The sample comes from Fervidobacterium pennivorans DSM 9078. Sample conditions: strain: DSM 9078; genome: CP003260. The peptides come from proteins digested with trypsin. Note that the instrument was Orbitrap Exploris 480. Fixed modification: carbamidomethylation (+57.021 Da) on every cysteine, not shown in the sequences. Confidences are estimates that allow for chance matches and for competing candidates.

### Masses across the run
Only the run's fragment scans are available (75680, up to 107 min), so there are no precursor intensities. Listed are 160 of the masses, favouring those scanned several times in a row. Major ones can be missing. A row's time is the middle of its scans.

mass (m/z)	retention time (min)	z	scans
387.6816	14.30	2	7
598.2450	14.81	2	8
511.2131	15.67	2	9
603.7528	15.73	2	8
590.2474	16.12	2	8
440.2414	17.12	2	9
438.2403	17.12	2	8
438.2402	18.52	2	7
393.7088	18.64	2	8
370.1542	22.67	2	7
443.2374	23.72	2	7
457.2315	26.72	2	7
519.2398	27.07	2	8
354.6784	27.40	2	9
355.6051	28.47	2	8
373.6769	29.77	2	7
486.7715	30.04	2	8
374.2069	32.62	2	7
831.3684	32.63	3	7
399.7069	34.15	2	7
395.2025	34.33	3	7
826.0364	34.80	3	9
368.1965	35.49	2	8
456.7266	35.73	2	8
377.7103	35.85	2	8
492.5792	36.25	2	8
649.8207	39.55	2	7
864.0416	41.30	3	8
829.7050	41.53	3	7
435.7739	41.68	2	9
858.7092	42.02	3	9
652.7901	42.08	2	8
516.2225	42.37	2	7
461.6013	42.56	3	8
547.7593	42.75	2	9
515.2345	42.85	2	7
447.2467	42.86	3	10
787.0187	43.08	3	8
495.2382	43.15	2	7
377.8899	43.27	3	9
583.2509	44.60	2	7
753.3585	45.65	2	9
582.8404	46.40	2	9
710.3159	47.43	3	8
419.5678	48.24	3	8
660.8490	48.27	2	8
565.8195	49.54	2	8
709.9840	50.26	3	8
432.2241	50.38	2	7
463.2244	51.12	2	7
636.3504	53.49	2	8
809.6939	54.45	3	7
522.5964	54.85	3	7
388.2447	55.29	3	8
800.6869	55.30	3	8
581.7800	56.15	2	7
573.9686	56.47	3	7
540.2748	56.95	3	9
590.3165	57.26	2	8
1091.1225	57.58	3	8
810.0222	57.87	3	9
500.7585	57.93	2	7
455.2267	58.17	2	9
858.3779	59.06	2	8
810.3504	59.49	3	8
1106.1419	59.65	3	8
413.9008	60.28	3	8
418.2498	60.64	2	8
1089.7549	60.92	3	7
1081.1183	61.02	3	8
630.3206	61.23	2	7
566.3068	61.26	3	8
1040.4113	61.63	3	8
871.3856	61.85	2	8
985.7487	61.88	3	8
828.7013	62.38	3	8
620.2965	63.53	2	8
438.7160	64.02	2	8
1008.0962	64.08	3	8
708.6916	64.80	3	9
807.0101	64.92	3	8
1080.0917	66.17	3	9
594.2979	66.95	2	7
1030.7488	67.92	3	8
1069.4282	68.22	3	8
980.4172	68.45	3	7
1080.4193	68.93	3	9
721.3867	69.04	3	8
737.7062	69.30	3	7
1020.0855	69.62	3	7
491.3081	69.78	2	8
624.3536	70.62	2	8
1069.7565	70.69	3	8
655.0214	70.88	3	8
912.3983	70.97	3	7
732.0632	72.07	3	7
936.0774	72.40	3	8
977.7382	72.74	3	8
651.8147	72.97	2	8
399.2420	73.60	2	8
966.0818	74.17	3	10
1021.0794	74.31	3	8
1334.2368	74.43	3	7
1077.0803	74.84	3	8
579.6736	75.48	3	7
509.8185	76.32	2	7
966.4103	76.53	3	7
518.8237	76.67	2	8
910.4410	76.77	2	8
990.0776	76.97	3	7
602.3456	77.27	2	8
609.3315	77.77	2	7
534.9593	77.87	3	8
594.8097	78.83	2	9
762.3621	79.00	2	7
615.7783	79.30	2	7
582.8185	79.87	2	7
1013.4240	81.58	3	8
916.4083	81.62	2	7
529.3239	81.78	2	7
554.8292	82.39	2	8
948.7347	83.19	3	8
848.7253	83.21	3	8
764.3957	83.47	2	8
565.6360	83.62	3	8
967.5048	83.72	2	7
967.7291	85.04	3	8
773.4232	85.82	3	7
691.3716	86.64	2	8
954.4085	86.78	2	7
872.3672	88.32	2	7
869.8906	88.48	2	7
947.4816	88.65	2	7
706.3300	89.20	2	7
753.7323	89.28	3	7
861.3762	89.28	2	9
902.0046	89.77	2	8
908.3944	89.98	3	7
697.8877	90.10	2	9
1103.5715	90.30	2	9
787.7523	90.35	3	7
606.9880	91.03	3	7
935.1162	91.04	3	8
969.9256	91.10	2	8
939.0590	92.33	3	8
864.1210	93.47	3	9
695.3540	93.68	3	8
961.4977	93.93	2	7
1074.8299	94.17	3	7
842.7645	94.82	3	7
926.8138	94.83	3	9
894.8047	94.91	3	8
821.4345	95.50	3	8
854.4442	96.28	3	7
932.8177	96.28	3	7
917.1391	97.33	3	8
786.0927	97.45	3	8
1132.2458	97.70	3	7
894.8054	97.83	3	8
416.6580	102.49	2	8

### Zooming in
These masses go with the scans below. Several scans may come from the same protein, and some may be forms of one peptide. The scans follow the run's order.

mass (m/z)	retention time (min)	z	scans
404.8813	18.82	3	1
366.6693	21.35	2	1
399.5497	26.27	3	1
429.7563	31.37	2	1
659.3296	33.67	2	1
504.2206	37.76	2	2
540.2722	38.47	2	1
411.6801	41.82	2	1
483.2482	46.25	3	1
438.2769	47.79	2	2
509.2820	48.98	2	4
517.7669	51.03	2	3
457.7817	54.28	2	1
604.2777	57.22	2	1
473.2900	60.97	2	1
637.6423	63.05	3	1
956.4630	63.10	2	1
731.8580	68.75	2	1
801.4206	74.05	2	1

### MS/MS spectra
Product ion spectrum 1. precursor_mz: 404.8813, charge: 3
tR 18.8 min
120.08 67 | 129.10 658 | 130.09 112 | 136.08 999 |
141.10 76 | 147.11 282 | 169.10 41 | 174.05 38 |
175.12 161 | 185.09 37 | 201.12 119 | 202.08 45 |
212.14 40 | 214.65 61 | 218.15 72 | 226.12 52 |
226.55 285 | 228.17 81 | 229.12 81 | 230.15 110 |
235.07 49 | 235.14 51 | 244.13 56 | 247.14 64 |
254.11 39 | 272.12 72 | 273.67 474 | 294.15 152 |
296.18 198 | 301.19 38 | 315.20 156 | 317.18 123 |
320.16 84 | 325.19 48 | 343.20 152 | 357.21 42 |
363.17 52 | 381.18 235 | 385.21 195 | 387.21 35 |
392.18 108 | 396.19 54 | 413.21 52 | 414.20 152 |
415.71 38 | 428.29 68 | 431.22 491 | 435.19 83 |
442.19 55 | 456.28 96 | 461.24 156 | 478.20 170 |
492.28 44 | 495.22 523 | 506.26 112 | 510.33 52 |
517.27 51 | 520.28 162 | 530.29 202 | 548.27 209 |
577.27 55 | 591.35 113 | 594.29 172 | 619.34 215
Possible sequences:
  VKDIYVNSM(ox)K (firm, 99%)
Source protein: 3-oxoacyl-[acyl-carrier-protein] synthase 2 (Ferpe_0891, H9UBW0)
Assigned peaks:
y1 147.11
y2 294.15
y3 381.18
y4 495.22
y5 594.29
b2 228.17
b3 343.20
b4 456.28
b5 619.34
y1-H2O 129.10
y1-NH3 130.09
y2-CH4SO 230.15
y3-CH4SO 317.18
y4-CH4SO 431.22
y4-NH3 478.20
y5-CH4SO 530.29
y5-NH3 577.27
b3-H2O 325.19
a3 315.20
a4 428.29
a5 591.35
int. DI-CO 201.12
int. NS 202.08
int. DI 229.12
int. SM(ox) 235.07
int. KD 244.13
int. KDI 357.21
int. DIY 392.18
int. KDIY 520.28
Y immonium 136.08

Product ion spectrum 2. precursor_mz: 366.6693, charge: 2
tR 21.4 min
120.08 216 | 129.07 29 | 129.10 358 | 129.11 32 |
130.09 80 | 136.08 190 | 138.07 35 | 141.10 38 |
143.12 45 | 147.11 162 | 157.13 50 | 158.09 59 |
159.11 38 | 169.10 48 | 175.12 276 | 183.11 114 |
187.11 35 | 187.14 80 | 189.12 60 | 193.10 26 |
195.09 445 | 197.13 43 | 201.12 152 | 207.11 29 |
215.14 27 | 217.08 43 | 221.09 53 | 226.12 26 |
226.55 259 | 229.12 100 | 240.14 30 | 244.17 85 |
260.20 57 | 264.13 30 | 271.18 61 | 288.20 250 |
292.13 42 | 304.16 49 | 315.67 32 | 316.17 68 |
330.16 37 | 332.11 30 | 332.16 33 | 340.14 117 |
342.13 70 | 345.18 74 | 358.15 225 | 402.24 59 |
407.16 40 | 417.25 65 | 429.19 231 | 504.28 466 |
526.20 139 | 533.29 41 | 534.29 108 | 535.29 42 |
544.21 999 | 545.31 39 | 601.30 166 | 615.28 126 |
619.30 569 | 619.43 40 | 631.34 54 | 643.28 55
Possible sequences:
  HGYADVA (good, 90%)
Source protein: 3-oxoacyl-[acyl-carrier-protein] synthase 2 (Ferpe_0891, H9UBW0)
Assigned peaks:
y2 189.12
b2 195.09
b3 358.15
b4 429.19
b5 544.21
b6 643.28
b3-H2O 340.14
b5-H2O 526.20
a3 330.16
a6 615.28
int. GYA 292.13
int. GYAD 407.16
Y immonium 136.08

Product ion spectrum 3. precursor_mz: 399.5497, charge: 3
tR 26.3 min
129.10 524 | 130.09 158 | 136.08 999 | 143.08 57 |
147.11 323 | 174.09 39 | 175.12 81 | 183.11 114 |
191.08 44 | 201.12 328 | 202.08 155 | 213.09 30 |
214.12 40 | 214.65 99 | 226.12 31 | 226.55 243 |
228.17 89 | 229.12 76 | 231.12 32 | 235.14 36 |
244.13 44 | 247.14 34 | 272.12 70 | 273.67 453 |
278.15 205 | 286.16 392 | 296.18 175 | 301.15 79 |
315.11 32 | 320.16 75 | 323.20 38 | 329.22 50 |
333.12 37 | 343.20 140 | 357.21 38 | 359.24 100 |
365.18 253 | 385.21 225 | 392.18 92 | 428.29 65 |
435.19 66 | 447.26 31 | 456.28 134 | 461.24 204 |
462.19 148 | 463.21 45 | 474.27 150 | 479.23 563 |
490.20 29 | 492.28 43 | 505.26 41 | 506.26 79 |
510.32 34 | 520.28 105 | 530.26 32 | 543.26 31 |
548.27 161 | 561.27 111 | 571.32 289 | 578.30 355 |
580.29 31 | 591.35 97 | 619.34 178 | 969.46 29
Relative to scan 1, the neutral mass is about 15.99 Da lighter. Shared peaks include that scan's b2, b3, b4, b5 and y1. Shifted by that mass: scan 1's y2 to 278.15, y3 to 365.18, y4 to 479.23, y5 to 578.30.
Possible sequences:
  VKDIYVNSMK (firm, 99%)
Source protein: 3-oxoacyl-[acyl-carrier-protein] synthase 2 (Ferpe_0891, H9UBW0)
Assigned peaks:
y1 147.11
y2 278.15
y3 365.18
y4 479.23
y5 578.30
b2 228.17
b3 343.20
b4 456.28
b5 619.34
y1-H2O 129.10
y1-NH3 130.09
y5-NH3 561.27
a4 428.29
a5 591.35
int. NS-CO 174.09
int. DI-CO 201.12
int. NS 202.08
int. VN 214.12
int. DI 229.12
int. KD 244.13
int. VNS 301.15
int. NSM-H2O 315.11
int. NSM 333.12
int. KDI 357.21
int. DIY 392.18
int. KDIY 520.28
Y immonium 136.08

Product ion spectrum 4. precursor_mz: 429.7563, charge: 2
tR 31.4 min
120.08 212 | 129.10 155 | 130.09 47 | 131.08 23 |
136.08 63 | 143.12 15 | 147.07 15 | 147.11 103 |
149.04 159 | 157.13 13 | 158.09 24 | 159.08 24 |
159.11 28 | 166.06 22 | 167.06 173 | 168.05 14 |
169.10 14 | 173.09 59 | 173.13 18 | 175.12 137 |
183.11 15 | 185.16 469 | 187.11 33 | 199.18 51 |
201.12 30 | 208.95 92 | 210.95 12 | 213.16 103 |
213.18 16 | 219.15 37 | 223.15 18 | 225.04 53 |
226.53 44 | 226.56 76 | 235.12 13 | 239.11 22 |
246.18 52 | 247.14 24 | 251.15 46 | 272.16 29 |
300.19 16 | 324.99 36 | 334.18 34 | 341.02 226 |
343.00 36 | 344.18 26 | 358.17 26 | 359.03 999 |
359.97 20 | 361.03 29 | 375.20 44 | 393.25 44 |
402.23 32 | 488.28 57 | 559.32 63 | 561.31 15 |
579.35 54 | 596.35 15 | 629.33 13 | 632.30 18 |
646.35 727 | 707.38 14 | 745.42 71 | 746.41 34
Possible sequences:
  LVSALAER (firm, 99%)
Source protein: Single-stranded-DNA-specific exonuclease RecJ (Ferpe_0661, H9UB96)
Assigned peaks:
y1 175.12
y3 375.20
y4 488.28
y5 559.32
y6 646.35
y7 745.42
b2 213.16
b3 300.19
y1-NH3 158.09
y3-NH3 358.17
y6-NH3 629.33
a2 185.16
int. SAL 272.16

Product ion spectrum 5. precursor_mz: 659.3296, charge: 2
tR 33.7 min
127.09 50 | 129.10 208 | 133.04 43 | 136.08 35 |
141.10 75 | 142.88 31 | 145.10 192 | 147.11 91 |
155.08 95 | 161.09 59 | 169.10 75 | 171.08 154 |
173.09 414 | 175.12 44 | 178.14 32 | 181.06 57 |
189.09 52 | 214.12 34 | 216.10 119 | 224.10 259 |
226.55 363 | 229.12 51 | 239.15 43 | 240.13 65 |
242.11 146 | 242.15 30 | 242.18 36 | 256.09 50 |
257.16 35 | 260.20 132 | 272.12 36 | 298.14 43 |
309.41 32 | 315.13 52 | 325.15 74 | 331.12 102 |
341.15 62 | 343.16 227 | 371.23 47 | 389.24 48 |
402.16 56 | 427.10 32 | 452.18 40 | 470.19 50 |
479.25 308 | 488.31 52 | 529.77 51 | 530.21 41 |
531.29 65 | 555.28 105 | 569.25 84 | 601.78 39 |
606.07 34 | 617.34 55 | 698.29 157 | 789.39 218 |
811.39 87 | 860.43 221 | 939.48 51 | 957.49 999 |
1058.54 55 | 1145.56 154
Possible sequences:
  ATSTPAGDEVELK (firm, 99%)
Source protein: 3-oxoacyl-[acyl-carrier-protein] synthase 2 (Ferpe_0891, H9UBW0)
Assigned peaks:
y1 147.11
y2 260.20
y3 389.24
y4 488.31
y5 617.34
y7 789.39
y8 860.43
y9 957.49
y9(2+) 479.25
y10 1058.54
y10(2+) 529.77
y11 1145.56
b2 173.09
y1-H2O 129.10
y3-H2O 371.23
y9-H2O 939.48
b2-H2O 155.08
b3-H2O 242.11
b4-H2O 343.16
a2 145.10
int. PA-CO 141.10
int. TS-CO 161.09
int. PA 169.10
int. TS-H2O 171.08
int. TS 189.09
int. EV 229.12
int. PAGD 341.15
int. PAGDE 470.19
int. PAGDEV 569.25

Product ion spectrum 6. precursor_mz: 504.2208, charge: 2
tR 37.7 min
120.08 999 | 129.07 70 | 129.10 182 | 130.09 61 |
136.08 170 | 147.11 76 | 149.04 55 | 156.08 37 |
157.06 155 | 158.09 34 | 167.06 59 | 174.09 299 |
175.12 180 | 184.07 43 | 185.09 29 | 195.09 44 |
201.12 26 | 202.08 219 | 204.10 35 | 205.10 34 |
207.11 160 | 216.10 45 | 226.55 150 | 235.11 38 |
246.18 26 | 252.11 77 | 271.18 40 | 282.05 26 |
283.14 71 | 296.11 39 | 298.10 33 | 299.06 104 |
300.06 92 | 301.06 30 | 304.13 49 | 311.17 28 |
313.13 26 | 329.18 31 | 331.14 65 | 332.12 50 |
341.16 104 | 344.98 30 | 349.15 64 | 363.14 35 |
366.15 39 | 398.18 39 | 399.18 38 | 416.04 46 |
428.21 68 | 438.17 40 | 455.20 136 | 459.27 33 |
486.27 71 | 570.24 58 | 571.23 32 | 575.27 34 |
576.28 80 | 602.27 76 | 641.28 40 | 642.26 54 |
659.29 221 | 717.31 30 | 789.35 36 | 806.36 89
Possible sequences:
  NSFGFGGHNA (firm, 99%)
Source protein: 3-oxoacyl-[acyl-carrier-protein] synthase 2 (Ferpe_0891, H9UBW0)
Assigned peaks:
y2 204.10
y3 341.16
y4 398.18
y5 455.20
y6 602.27
y7 659.29
y8 806.36
b2 202.08
b3 349.15
y5-NH3 438.17
y7-NH3 642.26
b2-H2O 184.07
b3-H2O 331.14
b3-NH3 332.12
a2 174.09
int. GH 195.09
int. FG 205.10
int. SF-CO 207.11
int. SF 235.11
int. HN 252.11
int. GGHN 366.15
int. FGGH 399.18
F immonium 120.08

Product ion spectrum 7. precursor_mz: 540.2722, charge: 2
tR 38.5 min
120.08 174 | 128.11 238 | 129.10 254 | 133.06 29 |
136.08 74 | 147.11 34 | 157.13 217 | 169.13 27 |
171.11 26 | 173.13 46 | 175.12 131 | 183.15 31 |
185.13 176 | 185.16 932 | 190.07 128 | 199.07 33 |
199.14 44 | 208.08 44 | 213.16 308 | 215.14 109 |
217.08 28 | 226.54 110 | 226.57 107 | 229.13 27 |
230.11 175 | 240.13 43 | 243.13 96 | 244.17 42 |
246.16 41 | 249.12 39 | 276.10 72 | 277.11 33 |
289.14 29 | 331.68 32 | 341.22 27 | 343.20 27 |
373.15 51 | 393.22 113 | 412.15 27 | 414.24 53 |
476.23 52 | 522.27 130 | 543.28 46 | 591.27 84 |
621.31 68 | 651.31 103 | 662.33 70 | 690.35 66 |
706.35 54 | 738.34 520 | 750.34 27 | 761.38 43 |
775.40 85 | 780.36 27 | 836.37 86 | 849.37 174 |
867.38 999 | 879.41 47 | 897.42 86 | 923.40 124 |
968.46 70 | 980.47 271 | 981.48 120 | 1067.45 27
Possible sequences:
  VLESEEFAR (firm, 99%)
Source protein: 3-oxoacyl-[acyl-carrier-protein] synthase 2 (Ferpe_0891, H9UBW0)
Assigned peaks:
y1 175.12
y2 246.16
y3 393.22
y4 522.27
y5 651.31
y6 738.34
y7 867.38
y8 980.47
b2 213.16
y2-NH3 229.13
y7-H2O 849.37
a2 185.16
int. ES-H2O 199.07
int. LE-CO 215.14
int. ES 217.08
int. LE 243.13
F immonium 120.08

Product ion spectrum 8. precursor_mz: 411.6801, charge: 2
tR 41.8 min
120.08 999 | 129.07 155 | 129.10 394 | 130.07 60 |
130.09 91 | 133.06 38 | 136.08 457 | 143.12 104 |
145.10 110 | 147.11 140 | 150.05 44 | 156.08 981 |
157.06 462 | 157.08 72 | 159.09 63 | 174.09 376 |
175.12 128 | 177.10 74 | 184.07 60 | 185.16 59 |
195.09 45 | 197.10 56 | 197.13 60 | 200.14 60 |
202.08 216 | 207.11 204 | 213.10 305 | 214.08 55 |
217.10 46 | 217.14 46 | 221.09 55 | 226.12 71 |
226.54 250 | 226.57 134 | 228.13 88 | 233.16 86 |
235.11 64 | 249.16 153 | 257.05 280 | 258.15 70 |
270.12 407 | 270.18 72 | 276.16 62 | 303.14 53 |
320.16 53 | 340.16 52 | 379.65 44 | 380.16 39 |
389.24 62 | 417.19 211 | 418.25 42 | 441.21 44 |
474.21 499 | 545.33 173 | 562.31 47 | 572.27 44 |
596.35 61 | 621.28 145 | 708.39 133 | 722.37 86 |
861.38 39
Against scan 6, the neutral mass is about 185.08 Da lighter. Recurring here: scan 6's b2. Shifted by that mass: scan 6's y3 to 156.08 (y1 here), y4 to 213.10 (y2 here), y5 to 270.12 (y3 here), y6 to 417.19 (y4 here), y7 to 474.21 (y5 here).
Possible sequences:
  NSFGFGGH (firm, 99%)
Source protein: 3-oxoacyl-[acyl-carrier-protein] synthase 2 (Ferpe_0891, H9UBW0)
Assigned peaks:
y1 156.08
y2 213.10
y3 270.12
y4 417.19
y5 474.21
y6 621.28
b2 202.08
y2-H2O 195.09
b2-H2O 184.07
a2 174.09
int. SF-CO 207.11
int. SF-H2O 217.10
int. SF 235.11
F immonium 120.08

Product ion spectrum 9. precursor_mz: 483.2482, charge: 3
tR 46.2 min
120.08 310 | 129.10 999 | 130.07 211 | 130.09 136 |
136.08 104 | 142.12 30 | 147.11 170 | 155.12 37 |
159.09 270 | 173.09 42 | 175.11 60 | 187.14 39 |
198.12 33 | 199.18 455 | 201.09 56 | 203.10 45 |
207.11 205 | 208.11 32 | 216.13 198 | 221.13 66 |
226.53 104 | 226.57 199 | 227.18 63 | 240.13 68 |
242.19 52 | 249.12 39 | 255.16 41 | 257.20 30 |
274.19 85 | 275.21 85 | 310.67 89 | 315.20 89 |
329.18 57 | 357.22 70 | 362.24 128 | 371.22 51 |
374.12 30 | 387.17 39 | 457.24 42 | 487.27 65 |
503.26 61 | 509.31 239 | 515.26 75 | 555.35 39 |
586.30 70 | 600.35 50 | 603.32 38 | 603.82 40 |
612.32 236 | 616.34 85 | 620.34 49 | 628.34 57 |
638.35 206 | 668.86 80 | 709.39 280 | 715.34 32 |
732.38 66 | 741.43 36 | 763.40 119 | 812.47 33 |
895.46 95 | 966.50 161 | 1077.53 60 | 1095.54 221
Possible sequences: unknown
Several fragments fit a peptide of similar m/z: IIKEAWAEFSKK/3 at m/z 483.94, with y1 147.11, b2 227.18, y2 275.21, y3 362.24, y4 509.31, b5 555.35, y5 638.35, y6 709.39, b6 741.43, b7 812.47, y7 895.46, y8 966.50, y9 1095.54

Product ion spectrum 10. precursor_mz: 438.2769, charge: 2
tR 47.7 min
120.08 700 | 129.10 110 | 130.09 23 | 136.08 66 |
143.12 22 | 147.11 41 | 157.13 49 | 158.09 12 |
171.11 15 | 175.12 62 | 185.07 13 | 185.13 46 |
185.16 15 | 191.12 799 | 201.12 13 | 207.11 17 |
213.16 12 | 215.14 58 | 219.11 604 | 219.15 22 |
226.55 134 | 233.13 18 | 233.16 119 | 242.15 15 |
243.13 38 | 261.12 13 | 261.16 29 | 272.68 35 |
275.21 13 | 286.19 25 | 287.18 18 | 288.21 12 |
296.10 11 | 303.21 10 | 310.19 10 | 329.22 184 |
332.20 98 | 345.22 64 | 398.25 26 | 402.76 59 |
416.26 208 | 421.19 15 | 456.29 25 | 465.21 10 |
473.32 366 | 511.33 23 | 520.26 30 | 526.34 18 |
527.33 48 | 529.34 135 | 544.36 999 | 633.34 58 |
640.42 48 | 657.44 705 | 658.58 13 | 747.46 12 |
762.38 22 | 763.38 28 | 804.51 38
Possible sequences:
  AFLKQLR (firm, 99%)
Source protein: Isochorismatase family protein (ENT78_02890, A0A7V4KCJ7)
Assigned peaks:
y1 175.12
y2 288.21
y3 416.26
y4 544.36
y4(2+) 272.68
y5 657.44
y5(2+) 329.22
y6 804.51
y6(2+) 402.76
b2 219.11
b3 332.20
y1-NH3 158.09
y3-H2O 398.25
y4-NH3 527.33
y5-NH3 640.42
a2 191.12
int. FL-CO 233.16
int. QL 242.15
int. FL 261.16
F immonium 120.08

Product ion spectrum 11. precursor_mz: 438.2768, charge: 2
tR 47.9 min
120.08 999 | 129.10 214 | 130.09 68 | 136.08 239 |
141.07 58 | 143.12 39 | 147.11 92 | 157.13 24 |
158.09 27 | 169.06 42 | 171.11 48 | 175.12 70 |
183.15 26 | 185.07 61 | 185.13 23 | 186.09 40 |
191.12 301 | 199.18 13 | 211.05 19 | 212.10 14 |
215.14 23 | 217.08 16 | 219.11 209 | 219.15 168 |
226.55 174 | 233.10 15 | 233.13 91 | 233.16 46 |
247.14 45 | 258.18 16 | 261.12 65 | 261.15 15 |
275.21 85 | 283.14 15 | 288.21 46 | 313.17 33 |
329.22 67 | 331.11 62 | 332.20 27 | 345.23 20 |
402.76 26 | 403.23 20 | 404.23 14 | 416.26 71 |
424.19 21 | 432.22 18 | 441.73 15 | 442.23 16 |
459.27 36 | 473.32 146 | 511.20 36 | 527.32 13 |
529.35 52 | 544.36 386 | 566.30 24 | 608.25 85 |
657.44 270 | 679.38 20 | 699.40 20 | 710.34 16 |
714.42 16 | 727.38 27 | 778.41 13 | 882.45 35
Same precursor as scan 10 and at about the same time. Recurring here: scan 10's b3, y1, y2, y3, y4, y5, y5(2+) and y6(2+).
Possible sequences:
  AFLKQLR (firm, 99%)
Source protein: Isochorismatase family protein (ENT78_02890, A0A7V4KCJ7)
Assigned peaks:
y1 175.12
y2 288.21
y3 416.26
y4 544.36
y5 657.44
y5(2+) 329.22
y6(2+) 402.76
b2 219.11
b3 332.20
y1-NH3 158.09
a2 191.12
F immonium 120.08

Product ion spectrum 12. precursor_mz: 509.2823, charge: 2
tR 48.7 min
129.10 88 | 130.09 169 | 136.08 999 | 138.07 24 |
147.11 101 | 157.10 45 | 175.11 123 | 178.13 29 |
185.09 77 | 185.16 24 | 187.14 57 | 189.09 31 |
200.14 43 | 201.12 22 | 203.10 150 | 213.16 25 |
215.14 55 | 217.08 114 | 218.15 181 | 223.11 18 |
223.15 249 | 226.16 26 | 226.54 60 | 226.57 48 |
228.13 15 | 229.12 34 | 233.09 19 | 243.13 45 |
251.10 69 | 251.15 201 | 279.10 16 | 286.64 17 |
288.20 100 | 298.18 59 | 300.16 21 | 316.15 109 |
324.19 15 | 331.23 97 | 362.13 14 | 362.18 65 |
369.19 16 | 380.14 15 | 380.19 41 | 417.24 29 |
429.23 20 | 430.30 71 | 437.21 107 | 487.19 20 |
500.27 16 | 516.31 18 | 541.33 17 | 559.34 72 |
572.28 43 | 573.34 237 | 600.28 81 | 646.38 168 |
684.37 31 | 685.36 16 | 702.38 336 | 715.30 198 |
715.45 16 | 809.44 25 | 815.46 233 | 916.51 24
Possible sequences:
  TTIEGVEIR (firm, 99%)
Source protein: 3-oxoacyl-[acyl-carrier-protein] synthase 2 (Ferpe_0891, H9UBW0)
Assigned peaks:
y2 288.20
y3 417.24
y4 516.31
y5 573.34
y6 702.38
y7 815.46
y8 916.51
b2 203.10
y6-H2O 684.37
b2-H2O 185.09
b3-H2O 298.18
a2 175.11
precursor-H2O(2+) 500.27
int. IEG 300.16
Probably mixed in: HIEGYDYSEVIAK/3 at m/z 508.58, with y1 147.11, y2 218.15, b2 251.15, y3 331.23, b3 380.19, y4 430.30, b4 437.21, y5 559.34, b5 600.28, y6 646.38, b6 715.30, y7 809.44

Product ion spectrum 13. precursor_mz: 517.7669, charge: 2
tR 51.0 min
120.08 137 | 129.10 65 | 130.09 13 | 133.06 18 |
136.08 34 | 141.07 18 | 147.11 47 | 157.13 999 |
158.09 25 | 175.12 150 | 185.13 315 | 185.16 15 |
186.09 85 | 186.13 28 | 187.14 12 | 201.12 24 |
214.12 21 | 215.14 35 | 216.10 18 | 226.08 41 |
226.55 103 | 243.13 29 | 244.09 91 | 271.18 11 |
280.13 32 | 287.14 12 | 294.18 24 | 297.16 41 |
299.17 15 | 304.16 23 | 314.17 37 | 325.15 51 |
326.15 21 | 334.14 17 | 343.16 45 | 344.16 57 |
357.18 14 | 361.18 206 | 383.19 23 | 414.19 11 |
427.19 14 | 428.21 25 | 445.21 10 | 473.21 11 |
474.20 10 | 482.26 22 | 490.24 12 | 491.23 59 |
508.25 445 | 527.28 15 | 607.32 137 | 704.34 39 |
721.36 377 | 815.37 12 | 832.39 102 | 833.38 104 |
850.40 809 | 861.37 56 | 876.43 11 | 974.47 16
Possible sequences:
  AIENVFGER (firm, 99%)
Source protein: 3-oxoacyl-[acyl-carrier-protein] synthase 2 (Ferpe_0891, H9UBW0)
Assigned peaks:
y1 175.12
y2 304.16
y3 361.18
y4 508.25
y5 607.32
y6 721.36
y7 850.40
b2 185.13
b3 314.17
b4 428.21
b5 527.28
y1-NH3 158.09
y2-NH3 287.14
y3-NH3 344.16
y4-H2O 490.24
y4-NH3 491.23
y6-NH3 704.34
y7-H2O 832.39
y7-NH3 833.38
a2 157.13
int. NV 214.12
int. IE-CO 215.14
int. EN-CO 216.10
int. EN-H2O 226.08
int. IE 243.13
int. EN 244.09
int. ENV-H2O 325.15
int. FGE 334.14
int. ENV 343.16
int. IEN 357.18
F immonium 120.08

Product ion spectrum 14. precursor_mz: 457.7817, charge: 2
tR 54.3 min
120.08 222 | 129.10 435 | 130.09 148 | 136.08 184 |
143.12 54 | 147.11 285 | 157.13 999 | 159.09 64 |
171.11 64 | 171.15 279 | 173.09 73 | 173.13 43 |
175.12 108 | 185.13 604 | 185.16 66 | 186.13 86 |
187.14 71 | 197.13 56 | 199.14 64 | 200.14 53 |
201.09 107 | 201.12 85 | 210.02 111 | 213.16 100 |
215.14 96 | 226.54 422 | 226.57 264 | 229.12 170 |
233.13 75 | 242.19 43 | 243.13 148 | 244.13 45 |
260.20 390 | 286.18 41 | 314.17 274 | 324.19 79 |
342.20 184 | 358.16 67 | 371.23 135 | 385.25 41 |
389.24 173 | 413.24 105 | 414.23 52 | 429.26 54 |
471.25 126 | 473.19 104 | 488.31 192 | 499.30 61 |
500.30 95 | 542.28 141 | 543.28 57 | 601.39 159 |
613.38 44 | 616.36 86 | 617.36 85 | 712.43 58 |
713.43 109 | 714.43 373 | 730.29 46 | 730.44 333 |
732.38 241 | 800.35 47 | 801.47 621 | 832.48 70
Possible sequences:
  IAELVEIK (firm, 99%)
Source protein: Single-stranded-DNA-specific exonuclease RecJ (Ferpe_0661, H9UB96)
Assigned peaks:
y1 147.11
y2 260.20
y3 389.24
y4 488.31
y5 601.39
y6 730.44
y7 801.47
b2 185.13
b3 314.17
y1-H2O 129.10
y1-NH3 130.09
y2-H2O 242.19
y3-H2O 371.23
y6-H2O 712.43
a2 157.13
a3 286.18
int. AE-CO 173.09
int. LV-CO 185.16
int. AE 201.09
int. VE-CO 201.12
int. LV 213.16
int. EL-CO 215.14
int. VE 229.12
int. EL 243.13
int. ELV-H2O 324.19
int. ELV 342.20
int. AELV 413.24
int. ELVE 471.25

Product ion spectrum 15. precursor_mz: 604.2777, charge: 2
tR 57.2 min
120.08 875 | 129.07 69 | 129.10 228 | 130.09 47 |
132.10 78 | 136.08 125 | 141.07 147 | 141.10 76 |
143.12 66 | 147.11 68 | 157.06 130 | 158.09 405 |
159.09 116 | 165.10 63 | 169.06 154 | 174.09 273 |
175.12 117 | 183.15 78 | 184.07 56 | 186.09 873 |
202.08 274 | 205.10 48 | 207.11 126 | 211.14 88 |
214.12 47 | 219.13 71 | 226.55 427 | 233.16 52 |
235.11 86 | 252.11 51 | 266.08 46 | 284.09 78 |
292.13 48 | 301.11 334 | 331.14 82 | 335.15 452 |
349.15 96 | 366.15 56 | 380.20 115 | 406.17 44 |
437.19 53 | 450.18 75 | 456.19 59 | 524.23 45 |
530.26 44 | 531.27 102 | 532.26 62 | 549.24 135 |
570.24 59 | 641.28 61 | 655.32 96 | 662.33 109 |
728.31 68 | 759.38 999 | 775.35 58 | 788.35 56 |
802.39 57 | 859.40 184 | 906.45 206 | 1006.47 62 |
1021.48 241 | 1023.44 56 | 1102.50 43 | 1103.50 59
Relative to scan 6, this peptide measures about 200.11 Da heavier. The peaks in common include scan 6's b2 and b3. Moved by the same mass: scan 6's y5 to 655.32 (y7 here), y6 to 802.39 (y8 here), y7 to 859.40 (y9 here), y8 to 1006.47 (y10 here).
Possible sequences:
  NSFGFGGHNASL (good, 85%)
  something else (speculative, 15%)
Source protein: 3-oxoacyl-[acyl-carrier-protein] synthase 2 (Ferpe_0891, H9UBW0)
Assigned peaks:
y1 132.10
y2 219.13
y7 655.32
y8 802.39
y9 859.40
y10 1006.47
b2 202.08
b3 349.15
b4 406.17
b2-H2O 184.07
b3-H2O 331.14
a2 174.09
int. GGH 252.11
int. SFG 292.13
int. GGHN 366.15
F immonium 120.08

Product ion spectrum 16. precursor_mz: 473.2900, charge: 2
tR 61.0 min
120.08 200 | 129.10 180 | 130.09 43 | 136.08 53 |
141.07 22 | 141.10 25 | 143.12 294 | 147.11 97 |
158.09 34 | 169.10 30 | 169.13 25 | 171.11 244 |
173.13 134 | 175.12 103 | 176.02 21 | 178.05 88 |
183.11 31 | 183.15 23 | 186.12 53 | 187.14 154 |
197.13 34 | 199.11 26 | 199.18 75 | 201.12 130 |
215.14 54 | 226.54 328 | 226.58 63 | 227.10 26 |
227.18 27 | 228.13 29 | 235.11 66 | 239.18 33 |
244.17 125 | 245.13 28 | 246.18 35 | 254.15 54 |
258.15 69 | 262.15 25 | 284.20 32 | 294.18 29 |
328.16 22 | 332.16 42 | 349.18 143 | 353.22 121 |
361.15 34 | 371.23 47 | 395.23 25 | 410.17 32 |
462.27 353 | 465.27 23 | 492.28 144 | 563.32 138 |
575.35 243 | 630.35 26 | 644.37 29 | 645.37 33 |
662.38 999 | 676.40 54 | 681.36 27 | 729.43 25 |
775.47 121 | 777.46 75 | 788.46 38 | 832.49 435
Possible sequences:
  LGISIISSR (firm, 99%)
Source protein: Single-stranded-DNA-specific exonuclease RecJ (Ferpe_0661, H9UB96)
Assigned peaks:
y1 175.12
y2 262.15
y3 349.18
y4 462.27
y5 575.35
y6 662.38
y7 775.47
y8 832.49
b2 171.11
b3 284.20
b4 371.23
y1-NH3 158.09
y3-NH3 332.16
y6-H2O 644.37
b4-H2O 353.22
a2 143.12
int. IS-CO 173.13
int. IS-H2O 183.11
int. II-CO 199.18
int. IS 201.12
int. II 227.18
int. GIS 258.15
Probably mixed in: GLTLAPTFK/2 at m/z 474.28, with y1 147.11, y2 294.18, y3 395.23, y4 492.28, y5 563.32, y6 676.40, y7 777.46

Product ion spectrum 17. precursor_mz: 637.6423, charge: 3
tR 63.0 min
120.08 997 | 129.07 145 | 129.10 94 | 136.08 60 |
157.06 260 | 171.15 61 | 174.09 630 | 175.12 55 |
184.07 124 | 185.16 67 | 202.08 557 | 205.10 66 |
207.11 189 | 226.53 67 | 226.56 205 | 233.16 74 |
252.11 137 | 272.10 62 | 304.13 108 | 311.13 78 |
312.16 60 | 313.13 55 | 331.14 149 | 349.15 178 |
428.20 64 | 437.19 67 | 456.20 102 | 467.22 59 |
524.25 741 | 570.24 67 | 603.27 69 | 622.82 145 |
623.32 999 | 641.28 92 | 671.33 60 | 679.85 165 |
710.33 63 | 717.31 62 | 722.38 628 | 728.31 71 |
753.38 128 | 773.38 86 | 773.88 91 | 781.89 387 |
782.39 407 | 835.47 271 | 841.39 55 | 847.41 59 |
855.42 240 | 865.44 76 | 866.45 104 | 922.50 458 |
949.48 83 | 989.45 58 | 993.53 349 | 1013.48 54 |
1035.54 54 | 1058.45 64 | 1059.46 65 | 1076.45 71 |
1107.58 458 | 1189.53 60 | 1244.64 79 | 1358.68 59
Compared with scan 15, the neutral mass is about 703.36 Da heavier. Shared peaks include scan 15's b2 and b3. Shifted by that mass: that scan's y1 to 835.47 (y7 here), y2 to 922.50 (y8 here), y7 to 1358.68 (y13 here).
Possible sequences:
  NSFGFGGHNASLVVGRYE (firm, 99%)
Source protein: 3-oxoacyl-[acyl-carrier-protein] synthase 2 (Ferpe_0891, H9UBW0)
Assigned peaks:
y2 311.13
y3 467.22
y4 524.25
y5 623.32
y5(2+) 312.16
y6 722.38
y7 835.47
y8 922.50
y9 993.53
y10 1107.58
y11 1244.64
y11(2+) 622.82
y13 1358.68
y13(2+) 679.85
y14(2+) 753.38
y15(2+) 781.89
y16(2+) 855.42
b2 202.08
b3 349.15
b11 1076.45
b12 1189.53
y13-NH3(2+) 671.33
y15-NH3(2+) 773.38
b2-H2O 184.07
b3-H2O 331.14
b11-H2O 1058.45
a2 174.09
int. FG 205.10
int. HN 252.11
F immonium 120.08
Y immonium 136.08
y15-NH3(2+) iso1 773.88
y15(2+) iso1 782.39
b11-H2O iso1 1059.46

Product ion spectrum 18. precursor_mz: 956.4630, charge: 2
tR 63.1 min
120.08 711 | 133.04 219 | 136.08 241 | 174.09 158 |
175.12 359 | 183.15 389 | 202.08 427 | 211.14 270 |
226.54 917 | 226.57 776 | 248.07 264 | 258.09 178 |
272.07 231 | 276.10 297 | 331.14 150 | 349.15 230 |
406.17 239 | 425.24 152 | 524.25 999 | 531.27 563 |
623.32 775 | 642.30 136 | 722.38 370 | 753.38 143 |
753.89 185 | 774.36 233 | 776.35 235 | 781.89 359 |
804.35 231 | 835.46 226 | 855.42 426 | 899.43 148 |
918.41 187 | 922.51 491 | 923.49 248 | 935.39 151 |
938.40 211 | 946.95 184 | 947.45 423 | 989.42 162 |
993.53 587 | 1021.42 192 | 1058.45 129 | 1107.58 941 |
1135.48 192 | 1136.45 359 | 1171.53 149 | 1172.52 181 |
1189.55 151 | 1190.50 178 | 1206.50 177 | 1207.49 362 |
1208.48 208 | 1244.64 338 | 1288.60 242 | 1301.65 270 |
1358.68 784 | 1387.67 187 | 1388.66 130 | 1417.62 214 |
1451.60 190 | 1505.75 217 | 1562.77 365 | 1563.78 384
Possible sequences:
  NSFGFGGHNASLVVGRYE via the M+1 peak (firm, 99%)
Source protein: 3-oxoacyl-[acyl-carrier-protein] synthase 2 (Ferpe_0891, H9UBW0)
Assigned peaks:
y4 524.25
y5 623.32
y6 722.38
y7 835.46
y8 922.51
y9 993.53
y10 1107.58
y11 1244.64
y12 1301.65
y13 1358.68
y14 1505.75
y14(2+) 753.38
y15 1562.77
y15(2+) 781.89
y16(2+) 855.42
b2 202.08
b3 349.15
b4 406.17
b8 804.35
b10 989.42
b12 1189.55
b13 1288.60
b14 1387.67
b3-H2O 331.14
b11-H2O 1058.45
b12-H2O 1171.53
b12-NH3 1172.52
a2 174.09
a8 776.35
precursor-H2O(2+) 946.95
precursor-NH3(2+) 947.45
F immonium 120.08
Y immonium 136.08
y15 iso1 1563.78

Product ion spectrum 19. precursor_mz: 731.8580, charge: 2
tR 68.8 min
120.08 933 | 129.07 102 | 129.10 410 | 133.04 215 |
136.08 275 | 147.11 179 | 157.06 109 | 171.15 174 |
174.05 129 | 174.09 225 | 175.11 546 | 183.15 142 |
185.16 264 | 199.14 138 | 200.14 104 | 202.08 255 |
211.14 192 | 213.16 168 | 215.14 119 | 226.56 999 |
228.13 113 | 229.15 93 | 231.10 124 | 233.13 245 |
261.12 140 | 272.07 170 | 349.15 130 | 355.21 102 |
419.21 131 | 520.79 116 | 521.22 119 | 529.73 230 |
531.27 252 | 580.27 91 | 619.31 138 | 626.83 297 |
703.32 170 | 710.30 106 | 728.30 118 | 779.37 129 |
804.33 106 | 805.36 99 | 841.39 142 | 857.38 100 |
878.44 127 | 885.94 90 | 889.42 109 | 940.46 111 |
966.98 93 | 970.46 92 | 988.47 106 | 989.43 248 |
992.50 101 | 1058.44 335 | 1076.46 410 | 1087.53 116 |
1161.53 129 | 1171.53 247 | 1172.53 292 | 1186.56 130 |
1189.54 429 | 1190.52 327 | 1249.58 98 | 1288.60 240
Relative to scan 17, the neutral mass is about 448.20 Da lighter. Shared peaks include that scan's b2, b3, b11 and b12. Moved by the same mass: that scan's y5 to 175.11 (y2 here).
Possible sequences:
  NSFGFGGHNASLVVG (firm, 99%)
Source protein: 3-oxoacyl-[acyl-carrier-protein] synthase 2 (Ferpe_0891, H9UBW0)
Assigned peaks:
y2 175.11
b2 202.08
b3 349.15
b10 989.43
b11 1076.46
b12 1189.54
b13 1288.60
b11-H2O 1058.44
b11-H2O(2+) 529.73
b12-H2O 1171.53
a2 174.09
F immonium 120.08
b12-H2O iso1 1172.53

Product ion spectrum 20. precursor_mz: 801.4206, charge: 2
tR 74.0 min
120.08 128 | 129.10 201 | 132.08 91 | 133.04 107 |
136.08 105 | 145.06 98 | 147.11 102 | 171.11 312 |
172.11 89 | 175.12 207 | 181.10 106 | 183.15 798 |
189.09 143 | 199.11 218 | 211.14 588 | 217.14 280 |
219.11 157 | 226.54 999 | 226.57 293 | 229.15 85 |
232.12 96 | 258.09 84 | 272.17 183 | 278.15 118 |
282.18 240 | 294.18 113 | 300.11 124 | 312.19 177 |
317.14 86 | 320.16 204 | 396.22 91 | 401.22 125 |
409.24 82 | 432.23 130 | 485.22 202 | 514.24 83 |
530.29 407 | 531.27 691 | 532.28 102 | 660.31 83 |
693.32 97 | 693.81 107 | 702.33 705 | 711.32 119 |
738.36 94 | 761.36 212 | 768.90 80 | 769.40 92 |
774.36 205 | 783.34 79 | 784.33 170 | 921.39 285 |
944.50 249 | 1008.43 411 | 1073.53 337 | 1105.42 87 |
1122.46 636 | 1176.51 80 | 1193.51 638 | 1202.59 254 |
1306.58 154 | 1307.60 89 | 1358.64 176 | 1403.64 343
Possible sequences: unidentified

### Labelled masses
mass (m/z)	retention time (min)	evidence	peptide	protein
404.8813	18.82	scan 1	VKDIYVNSM(ox)K	3-oxoacyl-[acyl-carrier-protein] synthase 2 (H9UBW0)
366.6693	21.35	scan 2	HGYADVA	3-oxoacyl-[acyl-carrier-protein] synthase 2 (H9UBW0)
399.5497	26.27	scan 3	VKDIYVNSMK	3-oxoacyl-[acyl-carrier-protein] synthase 2 (H9UBW0)
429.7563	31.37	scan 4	LVSALAER	Single-stranded-DNA-specific exonuclease RecJ (H9UB96)
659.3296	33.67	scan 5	ATSTPAGDEVELK	3-oxoacyl-[acyl-carrier-protein] synthase 2 (H9UBW0)
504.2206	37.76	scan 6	NSFGFGGHNA	3-oxoacyl-[acyl-carrier-protein] synthase 2 (H9UBW0)
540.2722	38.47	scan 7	VLESEEFAR	3-oxoacyl-[acyl-carrier-protein] synthase 2 (H9UBW0)
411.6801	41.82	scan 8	NSFGFGGH	3-oxoacyl-[acyl-carrier-protein] synthase 2 (H9UBW0)
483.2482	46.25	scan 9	unknown	-
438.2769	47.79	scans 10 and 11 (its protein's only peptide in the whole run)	AFLKQLR	Isochorismatase family protein (A0A7V4KCJ7) (rests on one peptide)
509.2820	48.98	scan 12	TTIEGVEIR	3-oxoacyl-[acyl-carrier-protein] synthase 2 (H9UBW0)
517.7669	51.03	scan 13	AIENVFGER	3-oxoacyl-[acyl-carrier-protein] synthase 2 (H9UBW0)
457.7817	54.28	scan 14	IAELVEIK	Single-stranded-DNA-specific exonuclease RecJ (H9UB96)
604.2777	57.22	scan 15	NSFGFGGHNASL	3-oxoacyl-[acyl-carrier-protein] synthase 2 (H9UBW0)
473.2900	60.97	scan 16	LGISIISSR	Single-stranded-DNA-specific exonuclease RecJ (H9UB96)
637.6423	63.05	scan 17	NSFGFGGHNASLVVGRYE	3-oxoacyl-[acyl-carrier-protein] synthase 2 (H9UBW0)
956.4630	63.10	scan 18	NSFGFGGHNASLVVGRYE via the M+1 peak	3-oxoacyl-[acyl-carrier-protein] synthase 2 (H9UBW0)
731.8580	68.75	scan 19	NSFGFGGHNASLVVG	3-oxoacyl-[acyl-carrier-protein] synthase 2 (H9UBW0)
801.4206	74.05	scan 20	unknown	-

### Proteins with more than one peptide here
- Scans 1, 2, 3, 5, 6, 7, 8, 12, 13, 15, 17, 18 and 19: 11 peptides of 3-oxoacyl-[acyl-carrier-protein] synthase 2 (Ferpe_0891, H9UBW0). These scans cover residues 178-184, 238-246, 303-334, 381-389 and 394-411 of its 411 residues.
- Scans 4, 14 and 16: 3 peptides of Single-stranded-DNA-specific exonuclease RecJ (Ferpe_0661, H9UB96). These scans cover residues 201-208, 264-272 and 604-611 of its 986 residues.